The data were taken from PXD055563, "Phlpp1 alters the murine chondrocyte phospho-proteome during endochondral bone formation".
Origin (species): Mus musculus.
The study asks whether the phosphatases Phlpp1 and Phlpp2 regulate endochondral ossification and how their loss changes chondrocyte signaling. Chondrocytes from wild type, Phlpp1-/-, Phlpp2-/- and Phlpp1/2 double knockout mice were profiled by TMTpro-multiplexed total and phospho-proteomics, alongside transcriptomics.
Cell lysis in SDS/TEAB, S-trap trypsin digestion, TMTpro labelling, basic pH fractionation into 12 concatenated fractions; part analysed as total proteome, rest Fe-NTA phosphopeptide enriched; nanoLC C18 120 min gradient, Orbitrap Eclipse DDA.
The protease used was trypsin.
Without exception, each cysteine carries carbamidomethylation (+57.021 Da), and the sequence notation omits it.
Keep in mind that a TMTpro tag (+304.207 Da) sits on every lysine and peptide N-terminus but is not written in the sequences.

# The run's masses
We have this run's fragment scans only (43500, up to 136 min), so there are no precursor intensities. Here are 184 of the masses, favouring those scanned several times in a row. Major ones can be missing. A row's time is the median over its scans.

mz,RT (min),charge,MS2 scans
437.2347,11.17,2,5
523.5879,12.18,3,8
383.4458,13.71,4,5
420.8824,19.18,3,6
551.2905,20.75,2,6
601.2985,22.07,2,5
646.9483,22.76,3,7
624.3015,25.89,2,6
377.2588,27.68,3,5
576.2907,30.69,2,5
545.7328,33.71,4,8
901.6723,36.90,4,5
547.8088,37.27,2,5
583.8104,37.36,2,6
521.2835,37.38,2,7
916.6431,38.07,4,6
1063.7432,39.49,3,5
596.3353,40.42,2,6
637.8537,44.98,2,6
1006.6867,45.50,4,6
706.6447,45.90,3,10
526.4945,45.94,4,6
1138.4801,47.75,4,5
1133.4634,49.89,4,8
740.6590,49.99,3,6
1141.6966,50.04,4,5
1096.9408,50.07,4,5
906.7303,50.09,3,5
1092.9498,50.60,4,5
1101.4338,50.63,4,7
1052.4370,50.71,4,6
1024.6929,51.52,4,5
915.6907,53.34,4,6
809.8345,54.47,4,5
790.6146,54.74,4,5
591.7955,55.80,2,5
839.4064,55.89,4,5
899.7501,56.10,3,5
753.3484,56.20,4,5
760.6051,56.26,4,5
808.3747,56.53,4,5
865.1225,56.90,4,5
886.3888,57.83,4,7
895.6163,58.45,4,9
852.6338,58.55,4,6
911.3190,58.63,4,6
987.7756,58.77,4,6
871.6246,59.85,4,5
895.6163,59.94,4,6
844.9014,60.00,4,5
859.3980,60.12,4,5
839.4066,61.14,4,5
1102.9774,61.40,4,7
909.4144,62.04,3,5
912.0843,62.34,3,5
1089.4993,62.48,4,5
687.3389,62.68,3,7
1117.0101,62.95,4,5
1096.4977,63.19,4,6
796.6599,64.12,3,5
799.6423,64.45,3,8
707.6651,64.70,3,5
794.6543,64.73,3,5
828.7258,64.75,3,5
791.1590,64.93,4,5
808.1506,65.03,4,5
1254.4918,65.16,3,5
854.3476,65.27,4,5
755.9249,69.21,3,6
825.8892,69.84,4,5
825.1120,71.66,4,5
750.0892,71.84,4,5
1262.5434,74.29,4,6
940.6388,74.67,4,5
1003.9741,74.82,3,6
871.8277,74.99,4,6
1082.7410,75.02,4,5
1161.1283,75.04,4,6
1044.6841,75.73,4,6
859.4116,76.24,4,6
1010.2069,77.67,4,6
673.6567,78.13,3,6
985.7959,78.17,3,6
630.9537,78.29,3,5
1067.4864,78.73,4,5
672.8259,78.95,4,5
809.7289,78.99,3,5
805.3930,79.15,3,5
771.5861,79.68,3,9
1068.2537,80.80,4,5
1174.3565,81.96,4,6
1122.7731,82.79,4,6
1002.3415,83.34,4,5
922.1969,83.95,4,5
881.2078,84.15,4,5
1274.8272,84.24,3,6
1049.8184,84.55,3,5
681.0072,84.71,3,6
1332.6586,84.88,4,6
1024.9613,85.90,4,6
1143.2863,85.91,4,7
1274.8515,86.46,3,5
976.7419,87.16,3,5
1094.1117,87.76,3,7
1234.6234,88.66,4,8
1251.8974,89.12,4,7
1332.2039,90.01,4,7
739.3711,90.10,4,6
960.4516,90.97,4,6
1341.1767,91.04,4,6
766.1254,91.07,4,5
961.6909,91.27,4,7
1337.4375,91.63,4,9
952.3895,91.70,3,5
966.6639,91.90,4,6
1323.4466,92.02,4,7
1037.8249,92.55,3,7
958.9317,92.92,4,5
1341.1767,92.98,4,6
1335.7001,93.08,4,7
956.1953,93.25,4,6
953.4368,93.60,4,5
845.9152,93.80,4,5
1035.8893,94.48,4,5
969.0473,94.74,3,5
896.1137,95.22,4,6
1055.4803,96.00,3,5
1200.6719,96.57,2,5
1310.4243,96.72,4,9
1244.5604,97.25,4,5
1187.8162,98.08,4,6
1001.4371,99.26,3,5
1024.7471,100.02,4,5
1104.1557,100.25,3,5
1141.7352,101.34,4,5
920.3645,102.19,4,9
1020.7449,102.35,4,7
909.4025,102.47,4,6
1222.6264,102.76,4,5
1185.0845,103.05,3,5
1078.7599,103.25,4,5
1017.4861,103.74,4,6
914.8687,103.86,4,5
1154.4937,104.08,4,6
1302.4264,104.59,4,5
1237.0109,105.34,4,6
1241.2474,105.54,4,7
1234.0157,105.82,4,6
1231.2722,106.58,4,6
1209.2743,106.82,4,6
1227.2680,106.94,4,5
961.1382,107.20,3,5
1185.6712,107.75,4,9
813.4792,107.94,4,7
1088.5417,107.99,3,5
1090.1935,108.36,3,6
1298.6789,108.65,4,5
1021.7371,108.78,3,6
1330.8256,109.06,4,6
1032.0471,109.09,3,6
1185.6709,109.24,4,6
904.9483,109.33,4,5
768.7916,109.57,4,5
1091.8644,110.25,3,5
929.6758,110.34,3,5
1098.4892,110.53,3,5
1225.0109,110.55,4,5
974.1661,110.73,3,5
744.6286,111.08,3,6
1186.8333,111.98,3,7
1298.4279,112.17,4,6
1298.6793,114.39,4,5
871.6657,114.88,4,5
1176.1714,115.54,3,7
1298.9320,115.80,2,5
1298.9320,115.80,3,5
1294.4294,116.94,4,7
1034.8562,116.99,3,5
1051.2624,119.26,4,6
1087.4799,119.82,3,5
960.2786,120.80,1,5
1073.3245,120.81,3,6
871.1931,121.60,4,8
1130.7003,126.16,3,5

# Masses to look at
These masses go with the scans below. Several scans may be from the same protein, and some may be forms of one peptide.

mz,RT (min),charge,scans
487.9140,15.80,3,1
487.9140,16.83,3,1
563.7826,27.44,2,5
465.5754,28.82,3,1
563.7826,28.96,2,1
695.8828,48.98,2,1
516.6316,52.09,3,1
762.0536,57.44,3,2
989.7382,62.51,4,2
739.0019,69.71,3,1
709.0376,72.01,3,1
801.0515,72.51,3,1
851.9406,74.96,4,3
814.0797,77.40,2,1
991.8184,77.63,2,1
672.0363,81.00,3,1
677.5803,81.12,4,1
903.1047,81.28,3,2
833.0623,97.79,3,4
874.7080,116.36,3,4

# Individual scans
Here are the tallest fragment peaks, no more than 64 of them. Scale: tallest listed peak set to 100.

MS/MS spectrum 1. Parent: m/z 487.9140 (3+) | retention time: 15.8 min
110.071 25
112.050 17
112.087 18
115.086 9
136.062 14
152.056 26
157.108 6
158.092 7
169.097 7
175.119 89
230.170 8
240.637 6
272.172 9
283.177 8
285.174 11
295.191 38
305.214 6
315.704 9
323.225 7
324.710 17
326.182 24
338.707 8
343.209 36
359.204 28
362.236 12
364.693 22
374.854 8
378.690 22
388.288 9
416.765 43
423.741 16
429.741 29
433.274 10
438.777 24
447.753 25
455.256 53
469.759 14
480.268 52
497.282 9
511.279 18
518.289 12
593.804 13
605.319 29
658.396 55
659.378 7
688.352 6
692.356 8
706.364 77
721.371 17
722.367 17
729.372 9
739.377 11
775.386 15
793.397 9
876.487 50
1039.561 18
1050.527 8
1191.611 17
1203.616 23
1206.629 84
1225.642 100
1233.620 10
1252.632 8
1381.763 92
Annotated peaks:
- 175.119: y1
- 343.209: y3
- 480.268: y4
- 240.637: y4²⁺
- 706.364: y6
- 362.236: b1
- 433.274: b2
- 295.191: b3²⁺
- 378.690: b4²⁺
- 157.108: y1-H2O
- 158.092: y1-NH3
- 326.182: y3-NH3
- 688.352: y6-H2O
- 775.386: y7-H3PO4
- 658.396: b4-H3PO4
- 511.279: b7-H3PO4²⁺
- 455.256: parent-H3PO4³⁺
- 110.071: H immonium
- 112.087: R-NH3 immonium
- 305.214: whole tag
Putative peptide: GARS[Phospho]PEHPAR
Assignment confidence: 0.99
Source protein: Unconventional myosin-XVIIIa (Myo18a, A0A4Y5WWJ7)

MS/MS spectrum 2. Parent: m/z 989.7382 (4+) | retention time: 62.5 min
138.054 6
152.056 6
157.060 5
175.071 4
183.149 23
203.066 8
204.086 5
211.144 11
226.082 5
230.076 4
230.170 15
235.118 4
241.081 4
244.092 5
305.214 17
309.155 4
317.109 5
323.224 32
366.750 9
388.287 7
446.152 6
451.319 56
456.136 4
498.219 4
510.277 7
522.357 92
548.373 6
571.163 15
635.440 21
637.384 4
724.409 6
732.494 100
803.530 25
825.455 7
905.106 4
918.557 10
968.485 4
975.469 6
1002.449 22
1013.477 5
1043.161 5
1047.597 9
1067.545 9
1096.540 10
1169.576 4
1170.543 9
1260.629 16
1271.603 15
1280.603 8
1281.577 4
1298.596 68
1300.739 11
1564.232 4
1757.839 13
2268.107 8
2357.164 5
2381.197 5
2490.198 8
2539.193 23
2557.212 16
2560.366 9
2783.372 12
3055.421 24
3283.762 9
Annotated peaks:
- 451.319: y1
- 522.357: y2
- 635.440: y3
- 732.494: y4
- 366.750: y4²⁺
- 803.530: y5
- 918.557: y6
- 1047.597: y7
- 1300.739: y10
- 3055.421: b27-H3PO4
- 183.149: internal PI-CO
- 211.144: internal PI
- 226.082: internal NE-H2O
- 230.076: internal DN
- 235.118: internal PH
- 244.092: internal NE
- 309.155: internal PPN
- 498.219: internal PGVED
- 305.214: whole tag
Putative peptide: S[Phospho]DNEETLGRPAQPPNAGESPHSPGVEDAPIAK
Assignment confidence: 0.45
Competing matches: SDNEETLGRPAQPPNAGESPHS[Phospho]PGVEDAPIAK (confidence 0.20); SDNEETLGRPAQPPNAGES[Phospho]PHSPGVEDAPIAK (confidence 0.15); SDNEET[Phospho]LGRPAQPPNAGESPHSPGVEDAPIAK (confidence 0.10)
These differ only in where the modification sits.
Source protein: LIM domain and actin-binding protein 1 (Lima1, Q9ERG0)

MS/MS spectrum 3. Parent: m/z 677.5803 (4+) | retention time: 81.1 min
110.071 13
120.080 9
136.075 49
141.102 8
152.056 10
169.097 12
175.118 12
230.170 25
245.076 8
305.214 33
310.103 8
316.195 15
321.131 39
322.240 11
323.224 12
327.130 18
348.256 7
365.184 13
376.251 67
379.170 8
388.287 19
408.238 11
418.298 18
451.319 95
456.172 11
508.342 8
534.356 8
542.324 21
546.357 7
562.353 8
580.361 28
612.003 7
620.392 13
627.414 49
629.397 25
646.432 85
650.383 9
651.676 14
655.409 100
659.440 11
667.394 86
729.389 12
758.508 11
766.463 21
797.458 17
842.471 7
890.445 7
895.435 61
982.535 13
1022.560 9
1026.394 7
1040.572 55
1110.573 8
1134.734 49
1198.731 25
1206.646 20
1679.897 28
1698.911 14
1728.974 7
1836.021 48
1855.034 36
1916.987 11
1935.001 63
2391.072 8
Annotated peaks:
- 451.319: y1
- 580.361: y2
- 667.394: y3
- 766.463: y4
- 376.251: b1
- 562.353: y2-H2O
- 542.324: b3-H3PO4
- 655.409: b4-H3PO4
- 1110.573: b8-H3PO4
- 348.256: a1
- 327.130: internal PND
- 456.172: internal PNDE
- 136.075: Y immonium
- 305.214: whole tag
Putative peptide: APS[Phospho]LPNDEADESPAYVSEK
Assignment confidence: 0.90
Source protein: Probable ATP-dependent RNA helicase DDX10 (Ddx10, Q80Y44)

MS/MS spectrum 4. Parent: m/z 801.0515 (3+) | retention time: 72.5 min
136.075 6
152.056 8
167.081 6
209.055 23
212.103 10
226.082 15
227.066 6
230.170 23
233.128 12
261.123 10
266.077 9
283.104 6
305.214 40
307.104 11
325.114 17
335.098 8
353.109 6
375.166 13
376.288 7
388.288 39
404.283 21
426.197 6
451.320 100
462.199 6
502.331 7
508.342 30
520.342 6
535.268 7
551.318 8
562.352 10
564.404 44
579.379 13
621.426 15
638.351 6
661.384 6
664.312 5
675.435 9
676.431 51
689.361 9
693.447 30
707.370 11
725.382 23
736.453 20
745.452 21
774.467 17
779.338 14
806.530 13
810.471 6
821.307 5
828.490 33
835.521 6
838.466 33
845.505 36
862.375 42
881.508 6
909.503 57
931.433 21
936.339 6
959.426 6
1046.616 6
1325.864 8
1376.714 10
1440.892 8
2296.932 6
Annotated peaks:
- 451.320: y1
- 508.342: y2
- 621.426: y3
- 736.453: y4
- 835.521: y5
- 1046.616: y7
- 535.268: b2
- 664.312: b3
- 779.338: b4
- 862.375: b5-H3PO4
- 959.426: b6-H3PO4
- 426.197: internal PNVD
- 305.214: whole tag
Putative peptide: DDEDT[Phospho]PPNSPNVDLGK
Assignment confidence: 0.80
Competing matches: DDEDTPPNS[Phospho]PNVDLGK (confidence 0.20)
These differ only in where the modification sits.
Source protein: FYVE, RhoGEF and PH domain-containing protein 1 (Fgd1, P52734)

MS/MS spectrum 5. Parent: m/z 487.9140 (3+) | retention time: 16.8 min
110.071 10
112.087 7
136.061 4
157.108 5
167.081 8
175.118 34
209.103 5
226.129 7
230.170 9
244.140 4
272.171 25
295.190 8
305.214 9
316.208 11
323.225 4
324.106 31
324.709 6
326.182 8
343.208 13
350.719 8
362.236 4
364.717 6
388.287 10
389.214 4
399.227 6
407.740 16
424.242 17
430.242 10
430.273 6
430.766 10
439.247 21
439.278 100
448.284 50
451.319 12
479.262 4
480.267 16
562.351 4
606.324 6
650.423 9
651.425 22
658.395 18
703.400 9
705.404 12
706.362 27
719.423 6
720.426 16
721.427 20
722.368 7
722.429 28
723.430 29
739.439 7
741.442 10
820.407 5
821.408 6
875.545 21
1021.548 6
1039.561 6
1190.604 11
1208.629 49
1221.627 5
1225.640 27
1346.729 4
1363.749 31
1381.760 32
Same precursor as scan 1. The peaks in common include scan 1's b1, b3²⁺, y1, y3, y4 and y6.
Annotated peaks:
- 175.118: y1
- 343.208: y3
- 480.267: y4
- 706.362: y6
- 362.236: b1
- 295.190: b3²⁺
- 157.108: y1-H2O
- 326.182: y3-NH3
- 658.395: b4-H3PO4
- 1021.548: b7-H3PO4
- 110.071: H immonium
- 112.087: R-NH3 immonium
- 305.214: whole tag
Putative peptide: GARS[Phospho]PEHPAR
Assignment confidence: 0.99
Source protein: Unconventional myosin-XVIIIa (Myo18a, A0A4Y5WWJ7)

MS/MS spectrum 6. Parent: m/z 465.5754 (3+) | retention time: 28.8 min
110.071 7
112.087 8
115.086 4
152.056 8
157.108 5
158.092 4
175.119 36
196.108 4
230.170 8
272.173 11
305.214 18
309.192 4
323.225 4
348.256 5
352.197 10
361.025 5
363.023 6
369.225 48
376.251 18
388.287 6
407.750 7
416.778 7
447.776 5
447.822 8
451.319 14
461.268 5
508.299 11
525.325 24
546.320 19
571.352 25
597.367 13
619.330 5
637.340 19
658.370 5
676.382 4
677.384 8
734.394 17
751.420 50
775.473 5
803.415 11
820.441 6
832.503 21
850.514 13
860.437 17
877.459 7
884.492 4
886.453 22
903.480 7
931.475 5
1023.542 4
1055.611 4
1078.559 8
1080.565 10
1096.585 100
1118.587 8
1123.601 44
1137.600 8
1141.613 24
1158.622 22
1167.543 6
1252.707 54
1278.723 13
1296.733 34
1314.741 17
Annotated peaks:
- 175.119: y1
- 272.173: y2
- 369.225: y3
- 525.325: y4
- 751.420: y6
- 376.251: b1
- 157.108: y1-H2O
- 158.092: y1-NH3
- 352.197: y3-NH3
- 508.299: y4-NH3
- 637.340: y5-NH3
- 734.394: y6-NH3
- 820.441: y7-H3PO4
- 546.320: b3-H3PO4
- 348.256: a1
- 112.087: R-NH3 immonium
- 305.214: whole tag
Putative peptide: ATS[Phospho]PERPPR
Assignment confidence: 0.95
Source protein: Unconventional myosin-XVIIIa (Myo18a, A0A4Y5WWJ7)

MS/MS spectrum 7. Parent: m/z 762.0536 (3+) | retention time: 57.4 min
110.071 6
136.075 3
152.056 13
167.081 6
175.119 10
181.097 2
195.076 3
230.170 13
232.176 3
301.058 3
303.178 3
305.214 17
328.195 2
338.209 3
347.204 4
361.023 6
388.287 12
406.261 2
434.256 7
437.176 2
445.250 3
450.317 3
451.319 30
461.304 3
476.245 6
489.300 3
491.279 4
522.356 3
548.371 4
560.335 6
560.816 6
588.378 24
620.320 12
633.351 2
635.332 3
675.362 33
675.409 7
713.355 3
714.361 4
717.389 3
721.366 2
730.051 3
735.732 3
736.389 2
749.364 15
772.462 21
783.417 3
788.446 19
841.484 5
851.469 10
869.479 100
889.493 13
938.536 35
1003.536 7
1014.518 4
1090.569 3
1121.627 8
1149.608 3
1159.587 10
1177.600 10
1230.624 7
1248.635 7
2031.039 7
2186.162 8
Annotated peaks:
- 451.319: y1
- 588.378: y2
- 675.409: y3
- 338.209: y3²⁺
- 772.462: y4
- 489.300: b2
- 560.335: b3
- 675.362: b4
- 788.446: b5
- 889.493: b6
- 1003.536: b7
- 1090.569: b8
- 1177.600: b9
- 1248.635: b10
- 841.484: y5-H3PO4
- 938.536: y6-H3PO4
- 1159.587: b9-H2O
- 1230.624: b10-H2O
- 461.304: a2
- 1149.608: a9
- 110.071: H immonium
- 305.214: whole tag
Putative peptide: PSADLTNSSAPS[Phospho]PSHK
Assignment confidence: 0.99
Source protein: Serine/threonine-protein kinase MARK2 (Mark2, Q05512)

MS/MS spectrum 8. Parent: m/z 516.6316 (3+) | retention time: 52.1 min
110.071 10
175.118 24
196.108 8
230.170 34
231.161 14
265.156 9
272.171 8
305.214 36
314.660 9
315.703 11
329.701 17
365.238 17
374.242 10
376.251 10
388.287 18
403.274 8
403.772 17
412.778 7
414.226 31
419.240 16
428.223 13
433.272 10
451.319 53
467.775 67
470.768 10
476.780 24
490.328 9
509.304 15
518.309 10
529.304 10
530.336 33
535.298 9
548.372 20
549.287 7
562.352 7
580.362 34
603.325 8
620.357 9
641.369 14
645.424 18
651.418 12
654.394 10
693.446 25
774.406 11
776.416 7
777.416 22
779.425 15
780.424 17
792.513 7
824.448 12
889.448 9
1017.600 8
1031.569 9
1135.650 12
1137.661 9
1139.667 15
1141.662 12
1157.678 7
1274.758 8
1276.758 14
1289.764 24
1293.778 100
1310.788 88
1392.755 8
Annotated peaks:
- 451.319: y1
- 580.362: y2
- 693.446: y3
- 792.513: y4
- 231.161: b1²⁺
- 314.660: b2²⁺
- 428.223: b4²⁺
- 549.287: b6²⁺
- 562.352: y2-H2O
- 530.336: b2-H3PO4
- 329.701: b3-H3PO4²⁺
- 305.214: whole tag
Putative peptide: RS[Phospho]QVIEK
Assignment confidence: 0.99
Source protein: Myosin phosphatase Rho-interacting protein (Mprip, P97434)

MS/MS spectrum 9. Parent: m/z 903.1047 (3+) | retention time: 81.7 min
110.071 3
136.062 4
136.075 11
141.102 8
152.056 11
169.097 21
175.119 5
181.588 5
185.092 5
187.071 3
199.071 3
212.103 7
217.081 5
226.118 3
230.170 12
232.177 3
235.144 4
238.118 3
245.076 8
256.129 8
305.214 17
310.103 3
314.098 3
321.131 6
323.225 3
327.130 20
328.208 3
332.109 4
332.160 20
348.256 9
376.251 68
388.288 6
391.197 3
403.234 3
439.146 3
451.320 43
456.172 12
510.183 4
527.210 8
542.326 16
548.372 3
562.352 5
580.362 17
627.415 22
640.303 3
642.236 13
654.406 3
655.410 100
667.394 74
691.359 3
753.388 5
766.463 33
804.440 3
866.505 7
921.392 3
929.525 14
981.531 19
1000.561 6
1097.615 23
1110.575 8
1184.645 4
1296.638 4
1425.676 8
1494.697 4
The same neutral mass as scan 3, at another charge. Recurring here: scan 3's b1, y1, y2, y3 and y4.
Annotated peaks:
- 451.320: y1
- 580.362: y2
- 667.394: y3
- 766.463: y4
- 929.525: y5
- 1000.561: y6
- 1097.615: y7
- 1184.645: y8
- 376.251: b1
- 640.303: b3
- 753.388: b4
- 562.352: y2-H2O
- 542.326: b3-H3PO4
- 655.410: b4-H3PO4
- 866.505: b6-H3PO4
- 981.531: b7-H3PO4
- 1110.575: b8-H3PO4
- 1296.638: b10-H3PO4
- 1425.676: b11-H3PO4
- 348.256: a1
- 141.102: internal PA-CO
- 169.097: internal PA
- 185.092: internal SP
- 187.071: internal AD
- 199.071: internal ES-H2O
- 212.103: internal PN
- 217.081: internal ES
- 238.118: internal SPA-H2O
- 245.076: internal DE
- 256.129: internal SPA
- 314.098: internal DES-H2O
- 327.130: internal PND
- 332.109: internal DES
- 332.160: internal PAY
- 456.172: internal PNDE
- 527.210: internal PNDEA
- 642.236: internal PNDEAD
- 136.075: Y immonium
- 305.214: whole tag
Putative peptide: APS[Phospho]LPNDEADESPAYVSEK
Assignment confidence: 0.99
Source protein: Probable ATP-dependent RNA helicase DDX10 (Ddx10, Q80Y44)

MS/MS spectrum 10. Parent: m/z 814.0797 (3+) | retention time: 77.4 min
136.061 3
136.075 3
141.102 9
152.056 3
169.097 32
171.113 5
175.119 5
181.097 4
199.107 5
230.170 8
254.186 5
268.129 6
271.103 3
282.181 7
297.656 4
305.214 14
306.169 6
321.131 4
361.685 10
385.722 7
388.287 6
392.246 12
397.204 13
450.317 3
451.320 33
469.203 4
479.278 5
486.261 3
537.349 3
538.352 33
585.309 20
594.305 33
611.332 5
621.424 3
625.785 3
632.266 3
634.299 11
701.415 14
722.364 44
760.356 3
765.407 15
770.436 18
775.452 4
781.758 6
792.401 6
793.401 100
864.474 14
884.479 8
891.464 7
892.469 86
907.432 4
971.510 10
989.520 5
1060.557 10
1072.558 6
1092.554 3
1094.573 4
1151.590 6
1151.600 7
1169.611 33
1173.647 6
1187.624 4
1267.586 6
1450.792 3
Annotated peaks:
- 451.320: y1
- 538.352: y2
- 701.415: y3
- 1267.586: y8
- 634.299: y8²⁺
- 392.246: b1
- 479.278: b2
- 594.305: b3
- 722.364: b4
- 793.401: b5
- 892.469: b6
- 989.520: b7
- 1060.557: b8
- 1173.647: b9
- 770.436: y4-H3PO4
- 385.722: y4-H3PO4²⁺
- 884.479: y5-H3PO4
- 486.261: y6-H3PO4²⁺
- 1072.558: y7-H3PO4
- 1169.611: y8-H3PO4
- 585.309: y8-H3PO4²⁺
- 625.785: y8-NH3²⁺
- 1450.792: y11-H3PO4
- 971.510: b7-H2O
- 765.407: a5
- 864.474: a6
- 141.102: internal PA-CO
- 169.097: internal PA
- 171.113: internal AV
- 181.097: internal PT-H2O
- 199.107: internal PT
- 282.181: internal PAI
- 136.075: Y immonium
- 305.214: whole tag
Putative peptide: SSDQAVPAIPTSNS[Phospho]YSK
Assignment confidence: 0.98
Source protein: Serine/threonine-protein kinase MARK2 (Mark2, Q05512)

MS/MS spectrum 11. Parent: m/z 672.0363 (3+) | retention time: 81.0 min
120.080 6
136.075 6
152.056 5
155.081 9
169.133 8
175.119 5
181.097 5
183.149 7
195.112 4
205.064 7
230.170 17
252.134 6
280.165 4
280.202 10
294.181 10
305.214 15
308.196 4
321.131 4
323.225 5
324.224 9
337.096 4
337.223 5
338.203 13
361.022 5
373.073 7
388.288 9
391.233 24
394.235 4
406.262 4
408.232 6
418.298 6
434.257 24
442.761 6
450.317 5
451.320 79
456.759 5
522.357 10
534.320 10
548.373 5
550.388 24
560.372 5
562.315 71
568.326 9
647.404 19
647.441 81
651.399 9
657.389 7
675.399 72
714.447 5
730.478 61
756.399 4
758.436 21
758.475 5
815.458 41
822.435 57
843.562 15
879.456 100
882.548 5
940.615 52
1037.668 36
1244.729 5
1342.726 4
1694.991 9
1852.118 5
Annotated peaks:
- 451.320: y1
- 550.388: y2
- 647.441: y3
- 324.224: y3²⁺
- 568.326: y7²⁺
- 434.257: b1
- 562.315: b2
- 675.399: b3
- 822.435: b4
- 879.456: b5
- 730.478: y4-H3PO4
- 843.562: y5-H3PO4
- 940.615: y6-H3PO4
- 1037.668: y7-H3PO4
- 657.389: b3-H2O
- 758.436: b4-CH4SO
- 815.458: b5-CH4SO
- 406.262: a1
- 534.320: a2
- 647.404: a3
- 155.081: internal GP
- 195.112: internal PP
- 205.064: internal M[Oxidation]G
- 252.134: internal GPP
- 308.196: internal PPI
- 305.214: whole tag
Putative peptide: EQIM[Oxidation]GPPIT[Phospho]PVK
Assignment confidence: 0.99
Source protein: Deoxynucleoside triphosphate triphosphohydrolase SAMHD1 (Samhd1, Q60710)

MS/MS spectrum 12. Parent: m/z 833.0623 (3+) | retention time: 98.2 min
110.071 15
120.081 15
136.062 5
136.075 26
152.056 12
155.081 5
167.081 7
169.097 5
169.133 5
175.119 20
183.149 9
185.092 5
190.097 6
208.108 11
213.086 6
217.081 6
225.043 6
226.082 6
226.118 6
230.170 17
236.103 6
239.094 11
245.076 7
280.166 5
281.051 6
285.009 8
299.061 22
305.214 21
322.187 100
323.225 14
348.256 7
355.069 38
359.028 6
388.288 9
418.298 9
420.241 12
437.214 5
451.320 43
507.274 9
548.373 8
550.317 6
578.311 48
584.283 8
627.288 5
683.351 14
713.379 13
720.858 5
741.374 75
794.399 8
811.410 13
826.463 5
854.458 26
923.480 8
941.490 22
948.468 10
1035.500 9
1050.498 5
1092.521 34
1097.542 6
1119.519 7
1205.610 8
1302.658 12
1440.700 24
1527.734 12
Annotated peaks:
- 175.119: y1
- 322.187: y2
- 437.214: y3
- 584.283: y4
- 683.351: y5
- 811.410: y6
- 948.468: y7
- 1035.500: y8
- 1092.521: y9
- 1205.610: y10
- 1302.658: y11
- 420.241: b1
- 507.274: b2
- 578.311: b3
- 741.374: b4
- 854.458: b5
- 941.490: b6
- 923.480: b6-H2O
- 1097.542: b8-H3PO4
- 550.317: a3
- 713.379: a4
- 826.463: a5
- 110.071: H immonium
- 120.081: F immonium
- 136.075: Y immonium
- 305.214: whole tag
Putative peptide: DSAYISSS[Phospho]PLGSHQVFDFR
Assignment confidence: 0.85
Competing matches: DSAYISS[Phospho]SPLGSHQVFDFR (confidence 0.10)
These differ only in where the modification sits.
Source protein: Protein TANC2 (Tanc2, A2A690)

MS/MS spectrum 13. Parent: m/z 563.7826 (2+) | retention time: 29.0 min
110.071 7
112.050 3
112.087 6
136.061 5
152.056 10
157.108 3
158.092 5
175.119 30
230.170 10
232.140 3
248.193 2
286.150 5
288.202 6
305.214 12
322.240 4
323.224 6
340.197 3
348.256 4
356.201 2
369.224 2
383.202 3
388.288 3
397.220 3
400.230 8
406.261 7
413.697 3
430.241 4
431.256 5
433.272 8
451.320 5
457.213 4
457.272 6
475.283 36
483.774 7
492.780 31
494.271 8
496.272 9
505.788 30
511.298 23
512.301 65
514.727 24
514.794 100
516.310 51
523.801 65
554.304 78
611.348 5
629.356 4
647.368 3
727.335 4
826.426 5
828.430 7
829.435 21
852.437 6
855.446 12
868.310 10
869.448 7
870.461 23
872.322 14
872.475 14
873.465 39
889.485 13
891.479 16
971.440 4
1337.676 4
Annotated peaks:
- 175.119: y1
- 232.140: y2
- 400.230: y4
- 554.304: y6
- 406.261: b1
- 727.335: b4
- 157.108: y1-H2O
- 158.092: y1-NH3
- 286.150: y3-NH3
- 383.202: y4-NH3
- 475.283: b2-H3PO4
- 629.356: b4-H3PO4
- 514.794: parent-H3PO4²⁺
- 112.087: R-NH3 immonium
- 305.214: whole tag
Putative peptide: TS[Phospho]PGPAGR
Assignment confidence: 0.99
Source protein: Nucleolar complex protein 2 homolog (Noc2l, Q9WV70)

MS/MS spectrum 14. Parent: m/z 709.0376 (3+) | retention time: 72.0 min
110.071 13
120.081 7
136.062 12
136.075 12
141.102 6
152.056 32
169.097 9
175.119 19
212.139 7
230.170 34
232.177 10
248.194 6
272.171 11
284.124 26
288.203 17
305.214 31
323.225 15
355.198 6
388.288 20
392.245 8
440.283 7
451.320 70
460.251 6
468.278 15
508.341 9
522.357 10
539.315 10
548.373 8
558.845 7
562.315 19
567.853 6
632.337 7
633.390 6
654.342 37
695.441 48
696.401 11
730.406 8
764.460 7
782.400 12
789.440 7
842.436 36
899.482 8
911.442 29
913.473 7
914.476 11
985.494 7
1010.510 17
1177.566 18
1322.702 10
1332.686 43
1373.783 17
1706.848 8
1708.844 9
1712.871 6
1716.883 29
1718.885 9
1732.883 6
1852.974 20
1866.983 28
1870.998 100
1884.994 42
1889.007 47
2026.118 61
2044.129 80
Annotated peaks:
- 451.320: y1
- 695.441: y3
- 468.278: b1
- 539.315: b2
- 654.342: b3
- 782.400: b4
- 911.442: b5
- 1010.510: b6
- 632.337: b8²⁺
- 764.460: y4-H3PO4
- 558.845: y7-H3PO4²⁺
- 1373.783: y9-H3PO4
- 1332.686: b9-H3PO4
- 440.283: a1
- 120.081: F immonium
- 136.075: Y immonium
- 305.214: whole tag
Putative peptide: YADQEVPRS[Phospho]PFK
Assignment confidence: 0.99
Source protein: Filamin-C (Flnc, Q8VHX6)

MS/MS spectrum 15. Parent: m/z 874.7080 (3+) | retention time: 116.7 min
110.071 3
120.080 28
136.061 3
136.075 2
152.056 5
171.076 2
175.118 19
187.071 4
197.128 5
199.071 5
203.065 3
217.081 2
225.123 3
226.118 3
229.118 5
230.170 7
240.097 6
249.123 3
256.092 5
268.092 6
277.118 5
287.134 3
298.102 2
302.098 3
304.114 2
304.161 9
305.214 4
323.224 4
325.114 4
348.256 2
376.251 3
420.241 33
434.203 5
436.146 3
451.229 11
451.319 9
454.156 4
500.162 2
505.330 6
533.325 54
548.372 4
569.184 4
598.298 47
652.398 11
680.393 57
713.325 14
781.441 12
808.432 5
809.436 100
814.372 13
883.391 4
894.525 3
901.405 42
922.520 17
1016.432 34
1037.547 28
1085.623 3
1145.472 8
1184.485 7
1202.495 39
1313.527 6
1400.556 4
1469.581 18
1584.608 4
Annotated peaks:
- 175.118: y1
- 304.161: y2
- 451.229: y3
- 226.118: y3²⁺
- 598.298: y4
- 713.325: y5
- 814.372: y6
- 901.405: y7
- 1016.432: y8
- 1145.472: y9
- 1202.495: y10
- 420.241: b1
- 533.325: b2
- 680.393: b3
- 809.436: b4
- 922.520: b5
- 1037.547: b6
- 287.134: y2-NH3
- 434.203: y3-NH3
- 883.391: y7-H2O
- 1184.485: y10-H2O
- 1313.527: y11-H2O
- 1400.556: y12-H3PO4
- 505.330: a2
- 652.398: a3
- 781.441: a4
- 894.525: a5
- 187.071: internal EG
- 199.071: internal TD-H2O
- 203.065: internal DS
- 217.081: internal TD
- 229.118: internal LD
- 249.123: internal FE-CO
- 277.118: internal FE
- 302.098: internal GED
- 304.114: internal DST
- 120.080: F immonium
- 305.214: whole tag
Putative peptide: DLFELDSS[Phospho]EGEDSTDFFER
Assignment confidence: 0.60
Competing matches: DLFELDS[Phospho]SEGEDSTDFFER (confidence 0.40)
These differ only in where the modification sits.
Source protein: Nucleolar complex protein 2 homolog (Noc2l, Q9WV70)

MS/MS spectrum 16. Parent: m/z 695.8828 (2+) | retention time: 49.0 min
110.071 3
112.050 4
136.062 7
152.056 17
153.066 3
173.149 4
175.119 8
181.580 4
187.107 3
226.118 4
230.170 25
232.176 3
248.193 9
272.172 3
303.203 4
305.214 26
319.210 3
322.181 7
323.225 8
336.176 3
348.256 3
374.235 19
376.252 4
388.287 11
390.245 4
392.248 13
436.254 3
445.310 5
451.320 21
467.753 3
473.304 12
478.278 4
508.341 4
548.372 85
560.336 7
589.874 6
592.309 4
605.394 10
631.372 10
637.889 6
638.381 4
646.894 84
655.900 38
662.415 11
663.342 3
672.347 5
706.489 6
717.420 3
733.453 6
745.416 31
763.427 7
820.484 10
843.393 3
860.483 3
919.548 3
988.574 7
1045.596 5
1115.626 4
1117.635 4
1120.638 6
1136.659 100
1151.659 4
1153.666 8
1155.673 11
Annotated peaks:
- 451.320: y1
- 548.372: y2
- 662.415: y3
- 733.453: y4
- 820.484: y5
- 919.548: y6
- 843.393: b5
- 473.304: b2-H3PO4
- 560.336: b3-H3PO4
- 631.372: b4-H3PO4
- 745.416: b5-H3PO4
- 646.894: parent-H3PO4²⁺
- 305.214: whole tag
Putative peptide: S[Phospho]VSANPK
Assignment confidence: 0.98
Source protein: Serine/threonine-protein kinase MARK2 (Mark2, Q05512)

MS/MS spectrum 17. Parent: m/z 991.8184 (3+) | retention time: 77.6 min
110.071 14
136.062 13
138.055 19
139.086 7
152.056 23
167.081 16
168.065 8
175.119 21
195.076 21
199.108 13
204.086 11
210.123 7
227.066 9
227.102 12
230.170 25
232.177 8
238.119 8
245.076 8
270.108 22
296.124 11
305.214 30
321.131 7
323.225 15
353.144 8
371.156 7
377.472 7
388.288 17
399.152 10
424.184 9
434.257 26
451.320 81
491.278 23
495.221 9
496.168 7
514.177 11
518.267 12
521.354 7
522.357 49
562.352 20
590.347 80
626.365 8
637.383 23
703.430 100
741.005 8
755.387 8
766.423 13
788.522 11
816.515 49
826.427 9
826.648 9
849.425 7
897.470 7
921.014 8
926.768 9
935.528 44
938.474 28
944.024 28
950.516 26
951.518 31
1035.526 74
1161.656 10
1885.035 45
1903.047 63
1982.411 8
Annotated peaks:
- 451.320: y1
- 522.357: y2
- 637.383: y3
- 766.423: y4
- 938.474: y6
- 1035.526: y7
- 518.267: y7²⁺
- 434.257: b1
- 491.278: b2
- 590.347: b3
- 703.430: b4
- 816.515: b5
- 562.352: a3
- 788.522: a5
- 199.108: internal PE-CO
- 227.066: internal DE-H2O
- 227.102: internal PE
- 245.076: internal DE
- 270.108: internal PGD
- 399.152: internal PGDE
- 514.177: internal PGDED
- 305.214: whole tag
Putative peptide: EGVILT[Phospho]NENAASPEQPGDEDAK selected as M+1
Assignment confidence: 0.75
Competing matches: EGVILTNENAAS[Phospho]PEQPGDEDAK selected as M+1 (confidence 0.20)
These differ only in where the modification sits.
Source protein: RNA cytosine C(5)-methyltransferase NSUN2 (Nsun2, Q1HFZ0)

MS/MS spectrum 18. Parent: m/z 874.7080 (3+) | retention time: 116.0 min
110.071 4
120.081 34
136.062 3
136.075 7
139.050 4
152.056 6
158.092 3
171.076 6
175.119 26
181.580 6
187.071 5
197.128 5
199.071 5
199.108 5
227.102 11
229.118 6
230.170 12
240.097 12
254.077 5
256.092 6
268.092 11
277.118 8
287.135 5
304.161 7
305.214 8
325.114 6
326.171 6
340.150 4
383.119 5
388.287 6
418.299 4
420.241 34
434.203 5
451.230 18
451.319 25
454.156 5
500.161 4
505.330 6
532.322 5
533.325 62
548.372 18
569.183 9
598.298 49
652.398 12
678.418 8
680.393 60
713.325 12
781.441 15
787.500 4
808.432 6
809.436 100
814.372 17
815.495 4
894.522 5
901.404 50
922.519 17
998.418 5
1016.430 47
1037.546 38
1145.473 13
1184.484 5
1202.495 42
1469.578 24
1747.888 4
Annotated peaks:
- 175.119: y1
- 304.161: y2
- 451.230: y3
- 598.298: y4
- 713.325: y5
- 814.372: y6
- 901.404: y7
- 1016.430: y8
- 1145.473: y9
- 1202.495: y10
- 420.241: b1
- 533.325: b2
- 680.393: b3
- 809.436: b4
- 922.519: b5
- 1037.546: b6
- 158.092: y1-NH3
- 287.135: y2-NH3
- 434.203: y3-NH3
- 998.418: y8-H2O
- 1184.484: y10-H2O
- 505.330: a2
- 652.398: a3
- 781.441: a4
- 894.522: a5
- 187.071: internal EG
- 229.118: internal LD
- 277.118: internal FE
- 120.081: F immonium
- 305.214: whole tag
Putative peptide: DLFELDSS[Phospho]EGEDSTDFFER
Assignment confidence: 0.55
Competing matches: DLFELDS[Phospho]SEGEDSTDFFER (confidence 0.40)
These differ only in where the modification sits.
Source protein: Nucleolar complex protein 2 homolog (Noc2l, Q9WV70)

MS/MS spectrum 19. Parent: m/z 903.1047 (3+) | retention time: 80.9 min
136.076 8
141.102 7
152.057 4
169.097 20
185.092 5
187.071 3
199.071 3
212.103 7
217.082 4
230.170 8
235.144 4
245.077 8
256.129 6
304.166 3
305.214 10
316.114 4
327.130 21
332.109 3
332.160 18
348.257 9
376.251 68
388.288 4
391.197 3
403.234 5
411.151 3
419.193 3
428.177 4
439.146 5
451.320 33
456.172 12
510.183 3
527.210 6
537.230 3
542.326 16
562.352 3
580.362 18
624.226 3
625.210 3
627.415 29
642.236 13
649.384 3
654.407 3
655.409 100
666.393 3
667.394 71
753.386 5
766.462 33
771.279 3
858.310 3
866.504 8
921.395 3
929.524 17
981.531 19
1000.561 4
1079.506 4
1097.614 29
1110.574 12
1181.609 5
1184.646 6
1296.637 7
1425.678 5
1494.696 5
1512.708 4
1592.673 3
The same precursor as scan 9. Shared peaks include scan 9's y1, y2, y3, y4, y5, y6, y7 and y8.
Annotated peaks:
- 451.320: y1
- 580.362: y2
- 667.394: y3
- 766.462: y4
- 929.524: y5
- 1000.561: y6
- 1097.614: y7
- 1184.646: y8
- 376.251: b1
- 753.386: b4
- 1079.506: b7
- 562.352: y2-H2O
- 649.384: y3-H2O
- 542.326: b3-H3PO4
- 655.409: b4-H3PO4
- 866.504: b6-H3PO4
- 981.531: b7-H3PO4
- 1110.574: b8-H3PO4
- 1181.609: b9-H3PO4
- 1296.637: b10-H3PO4
- 1425.678: b11-H3PO4
- 1512.708: b12-H3PO4
- 1592.673: b12-H2O
- 348.257: a1
- 141.102: internal PA-CO
- 169.097: internal PA
- 185.092: internal SP
- 187.071: internal AD
- 199.071: internal ES-H2O
- 212.103: internal PN
- 217.082: internal ES
- 245.077: internal DE
- 256.129: internal SPA
- 316.114: internal DEA
- 327.130: internal PND
- 332.109: internal DES
- 332.160: internal PAY
- 419.193: internal SPAY
- 456.172: internal PNDE
- 527.210: internal PNDEA
- 642.236: internal PNDEAD
- 136.076: Y immonium
- 305.214: whole tag
Putative peptide: APS[Phospho]LPNDEADESPAYVSEK
Assignment confidence: 0.99
Source protein: Probable ATP-dependent RNA helicase DDX10 (Ddx10, Q80Y44)

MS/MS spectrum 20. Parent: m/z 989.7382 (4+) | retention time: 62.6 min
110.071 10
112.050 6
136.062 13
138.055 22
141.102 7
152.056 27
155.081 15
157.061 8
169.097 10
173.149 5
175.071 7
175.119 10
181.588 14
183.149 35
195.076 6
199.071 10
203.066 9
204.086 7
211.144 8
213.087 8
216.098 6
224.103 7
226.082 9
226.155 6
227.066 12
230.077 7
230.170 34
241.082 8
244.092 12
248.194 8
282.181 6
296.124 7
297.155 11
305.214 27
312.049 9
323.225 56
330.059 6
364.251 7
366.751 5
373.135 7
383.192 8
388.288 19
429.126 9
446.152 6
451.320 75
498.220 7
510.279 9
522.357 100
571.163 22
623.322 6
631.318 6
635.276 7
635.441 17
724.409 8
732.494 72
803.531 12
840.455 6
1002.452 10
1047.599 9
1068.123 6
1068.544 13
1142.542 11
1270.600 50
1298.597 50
Annotated peaks:
- 451.320: y1
- 522.357: y2
- 635.441: y3
- 732.494: y4
- 366.751: y4²⁺
- 803.531: y5
- 1047.599: y7
- 282.181: internal API
- 297.155: internal PAQ
- 373.135: internal NEE
- 383.192: internal PGVE
- 498.220: internal PGVED
- 110.071: H immonium
- 305.214: whole tag
Putative peptide: S[Phospho]DNEETLGRPAQPPNAGESPHSPGVEDAPIAK
Assignment confidence: 0.30
Competing matches: SDNEETLGRPAQPPNAGESPHS[Phospho]PGVEDAPIAK (confidence 0.10); SDNEET[Phospho]LGRPAQPPNAGESPHSPGVEDAPIAK (confidence 0.10); SDNEETLGRPAQPPNAGES[Phospho]PHSPGVEDAPIAK (confidence 0.05)
These differ only in where the modification sits.
Source protein: LIM domain and actin-binding protein 1 (Lima1, Q9ERG0), if the peptide is right

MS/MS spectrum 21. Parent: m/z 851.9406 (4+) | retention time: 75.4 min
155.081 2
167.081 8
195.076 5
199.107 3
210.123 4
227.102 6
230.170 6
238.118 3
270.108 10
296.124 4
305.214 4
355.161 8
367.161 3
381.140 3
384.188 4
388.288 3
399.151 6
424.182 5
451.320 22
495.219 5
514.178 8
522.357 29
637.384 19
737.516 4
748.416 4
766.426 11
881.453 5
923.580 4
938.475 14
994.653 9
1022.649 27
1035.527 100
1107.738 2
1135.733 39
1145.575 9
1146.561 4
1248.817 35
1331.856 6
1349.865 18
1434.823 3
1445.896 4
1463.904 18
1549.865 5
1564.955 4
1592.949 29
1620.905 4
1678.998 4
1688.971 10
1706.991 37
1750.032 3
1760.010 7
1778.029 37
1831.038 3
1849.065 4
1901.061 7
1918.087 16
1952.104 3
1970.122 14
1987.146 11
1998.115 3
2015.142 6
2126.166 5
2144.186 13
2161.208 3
Annotated peaks:
- 451.320: y1
- 522.357: y2
- 637.384: y3
- 766.426: y4
- 881.453: y5
- 938.475: y6
- 1035.527: y7
- 737.516: b1
- 923.580: b3
- 1022.649: b4
- 1135.733: b5
- 1248.817: b6
- 1349.865: b7
- 1463.904: b8
- 1592.949: b9
- 1706.991: b10
- 1778.029: b11
- 1849.065: b12
- 748.416: y4-H2O
- 1145.575: y8-H2O
- 1146.561: y8-NH3
- 1331.856: b7-H2O
- 1445.896: b8-H2O
- 1688.971: b10-H2O
- 1760.010: b11-H2O
- 1918.087: b13-H3PO4
- 2015.142: b14-H3PO4
- 2144.186: b15-H3PO4
- 994.653: a4
- 1107.738: a5
- 1564.955: a9
- 1678.998: a10
- 1750.032: a11
- 155.081: internal PG
- 199.107: internal PE-CO
- 227.102: internal PE
- 270.108: internal PGD
- 355.161: internal PEQ
- 399.151: internal PGDE
- 514.178: internal PGDED
- 305.214: whole tag
Putative peptide: KEGVILTNENAAS[Phospho]PEQPGDEDAK
Assignment confidence: 0.99
Source protein: RNA cytosine C(5)-methyltransferase NSUN2 (Nsun2, Q1HFZ0)

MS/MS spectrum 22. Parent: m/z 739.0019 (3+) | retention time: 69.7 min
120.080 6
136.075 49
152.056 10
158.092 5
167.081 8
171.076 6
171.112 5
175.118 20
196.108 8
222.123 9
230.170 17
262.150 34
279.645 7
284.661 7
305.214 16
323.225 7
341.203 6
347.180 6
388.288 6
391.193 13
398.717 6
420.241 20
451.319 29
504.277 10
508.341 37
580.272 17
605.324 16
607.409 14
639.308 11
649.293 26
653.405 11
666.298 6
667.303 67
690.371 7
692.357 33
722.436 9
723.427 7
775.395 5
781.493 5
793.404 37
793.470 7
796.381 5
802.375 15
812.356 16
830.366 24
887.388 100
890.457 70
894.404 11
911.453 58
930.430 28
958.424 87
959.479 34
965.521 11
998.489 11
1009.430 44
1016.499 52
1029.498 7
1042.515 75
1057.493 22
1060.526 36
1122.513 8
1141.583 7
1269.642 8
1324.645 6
Annotated peaks:
- 175.118: y1
- 262.150: y2
- 391.193: y3
- 504.277: y4
- 605.324: y5
- 692.357: y6
- 793.404: y7
- 890.457: y8
- 420.241: b1
- 580.272: b2
- 667.303: b3
- 830.366: b4
- 887.388: b5
- 958.424: b6
- 1057.493: b7
- 158.092: y1-NH3
- 775.395: y7-H2O
- 959.479: y9-H3PO4
- 1060.526: y10-H3PO4
- 649.293: b3-H2O
- 812.356: b4-H2O
- 639.308: a3
- 802.375: a4
- 930.430: a6
- 1029.498: a7
- 171.112: internal AV
- 136.075: Y immonium
- 305.214: whole tag
Putative peptide: DCSYGAVTS[Phospho]PTSTLESR
Assignment confidence: 0.98
Source protein: Protein TANC2 (Tanc2, A2A690)

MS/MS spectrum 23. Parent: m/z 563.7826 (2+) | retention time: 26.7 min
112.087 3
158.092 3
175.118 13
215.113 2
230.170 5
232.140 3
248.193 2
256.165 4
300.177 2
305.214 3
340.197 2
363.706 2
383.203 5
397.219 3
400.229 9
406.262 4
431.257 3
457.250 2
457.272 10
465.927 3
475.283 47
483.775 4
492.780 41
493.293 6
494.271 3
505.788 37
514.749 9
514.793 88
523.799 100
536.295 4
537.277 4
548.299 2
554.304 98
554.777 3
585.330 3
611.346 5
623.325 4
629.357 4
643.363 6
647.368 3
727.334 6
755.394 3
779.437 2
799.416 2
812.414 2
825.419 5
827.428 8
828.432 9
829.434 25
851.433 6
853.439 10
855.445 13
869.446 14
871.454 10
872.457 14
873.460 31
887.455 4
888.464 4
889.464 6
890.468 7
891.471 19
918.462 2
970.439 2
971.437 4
The same precursor as scan 13, but 2 min earlier. Recurring here: scan 13's b1, b4, y1, y2, y4 and y6.
Annotated peaks:
- 175.118: y1
- 232.140: y2
- 400.229: y4
- 457.250: y5
- 554.304: y6
- 406.262: b1
- 727.334: b4
- 158.092: y1-NH3
- 215.113: y2-NH3
- 383.203: y4-NH3
- 537.277: y6-NH3
- 623.325: y7-H3PO4
- 475.283: b2-H3PO4
- 629.357: b4-H3PO4
- 514.793: parent-H3PO4²⁺
- 554.777: parent-H2O²⁺
- 112.087: R-NH3 immonium
- 305.214: whole tag
Putative peptide: TS[Phospho]PGPAGR
Assignment confidence: 0.99
Source protein: Nucleolar complex protein 2 homolog (Noc2l, Q9WV70)

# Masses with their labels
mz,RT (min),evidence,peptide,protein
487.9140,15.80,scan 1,GARS[Phospho]PEHPAR,Myo18a
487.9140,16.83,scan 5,GARS[Phospho]PEHPAR,Myo18a
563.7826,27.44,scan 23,TS[Phospho]PGPAGR,Noc2l
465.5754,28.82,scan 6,ATS[Phospho]PERPPR,Myo18a
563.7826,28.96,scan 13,TS[Phospho]PGPAGR,Noc2l
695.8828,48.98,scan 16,S[Phospho]VSANPK,Mark2
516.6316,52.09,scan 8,RS[Phospho]QVIEK,Mprip
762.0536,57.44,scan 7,PSADLTNSSAPS[Phospho]PSHK,Mark2
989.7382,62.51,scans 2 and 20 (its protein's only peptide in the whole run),S[Phospho]DNEETLGRPAQPPNAGESPHSPGVEDAPIAK (site uncertain),Lima1 (rests on one peptide)
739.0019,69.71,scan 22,DCSYGAVTS[Phospho]PTSTLESR,Tanc2
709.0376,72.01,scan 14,YADQEVPRS[Phospho]PFK,Flnc
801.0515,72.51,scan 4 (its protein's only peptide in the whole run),DDEDT[Phospho]PPNSPNVDLGK (site uncertain),Fgd1 (rests on one peptide)
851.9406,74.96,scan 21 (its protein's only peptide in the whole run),KEGVILTNENAAS[Phospho]PEQPGDEDAK,Nsun2 (rests on one peptide)
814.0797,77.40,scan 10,SSDQAVPAIPTSNS[Phospho]YSK,Mark2
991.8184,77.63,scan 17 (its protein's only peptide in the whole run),EGVILT[Phospho]NENAASPEQPGDEDAK selected as M+1 (site uncertain),Nsun2 (rests on one peptide)
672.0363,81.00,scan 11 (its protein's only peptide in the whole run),EQIM[Oxidation]GPPIT[Phospho]PVK,Samhd1 (rests on one peptide)
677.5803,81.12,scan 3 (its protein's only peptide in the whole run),APS[Phospho]LPNDEADESPAYVSEK,Ddx10 (rests on one peptide)
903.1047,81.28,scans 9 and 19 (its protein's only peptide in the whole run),APS[Phospho]LPNDEADESPAYVSEK,Ddx10 (rests on one peptide)
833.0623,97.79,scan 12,DSAYISSS[Phospho]PLGSHQVFDFR (site uncertain),Tanc2
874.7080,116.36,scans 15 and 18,DLFELDSS[Phospho]EGEDSTDFFER (site uncertain),Noc2l

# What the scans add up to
- Scans 1, 5 and 6: 2 peptides of Unconventional myosin-XVIIIa (Myo18a, A0A4Y5WWJ7). These scans cover residues 122-131 and 2027-2035 of its 2409 residues.
- Scans 7, 10 and 16: 3 peptides of Serine/threonine-protein kinase MARK2 (Mark2, Q05512). These scans cover residues 379-394, 398-404 and 408-424 of its 776 residues.
- Scans 12 and 22: 2 peptides of Protein TANC2 (Tanc2, A2A690). These scans cover residues 161-177 and 1455-1473 of its 1994 residues.
- Scans 13, 15, 18 and 23: 2 peptides of Nucleolar complex protein 2 homolog (Noc2l, Q9WV70). These scans cover residues 55-62 and 667-685 of its 747 residues.
- Scans 17 and 21: 2 peptides of RNA cytosine C(5)-methyltransferase NSUN2 (Nsun2, Q1HFZ0). These scans cover residues 711-733 of its 757 residues.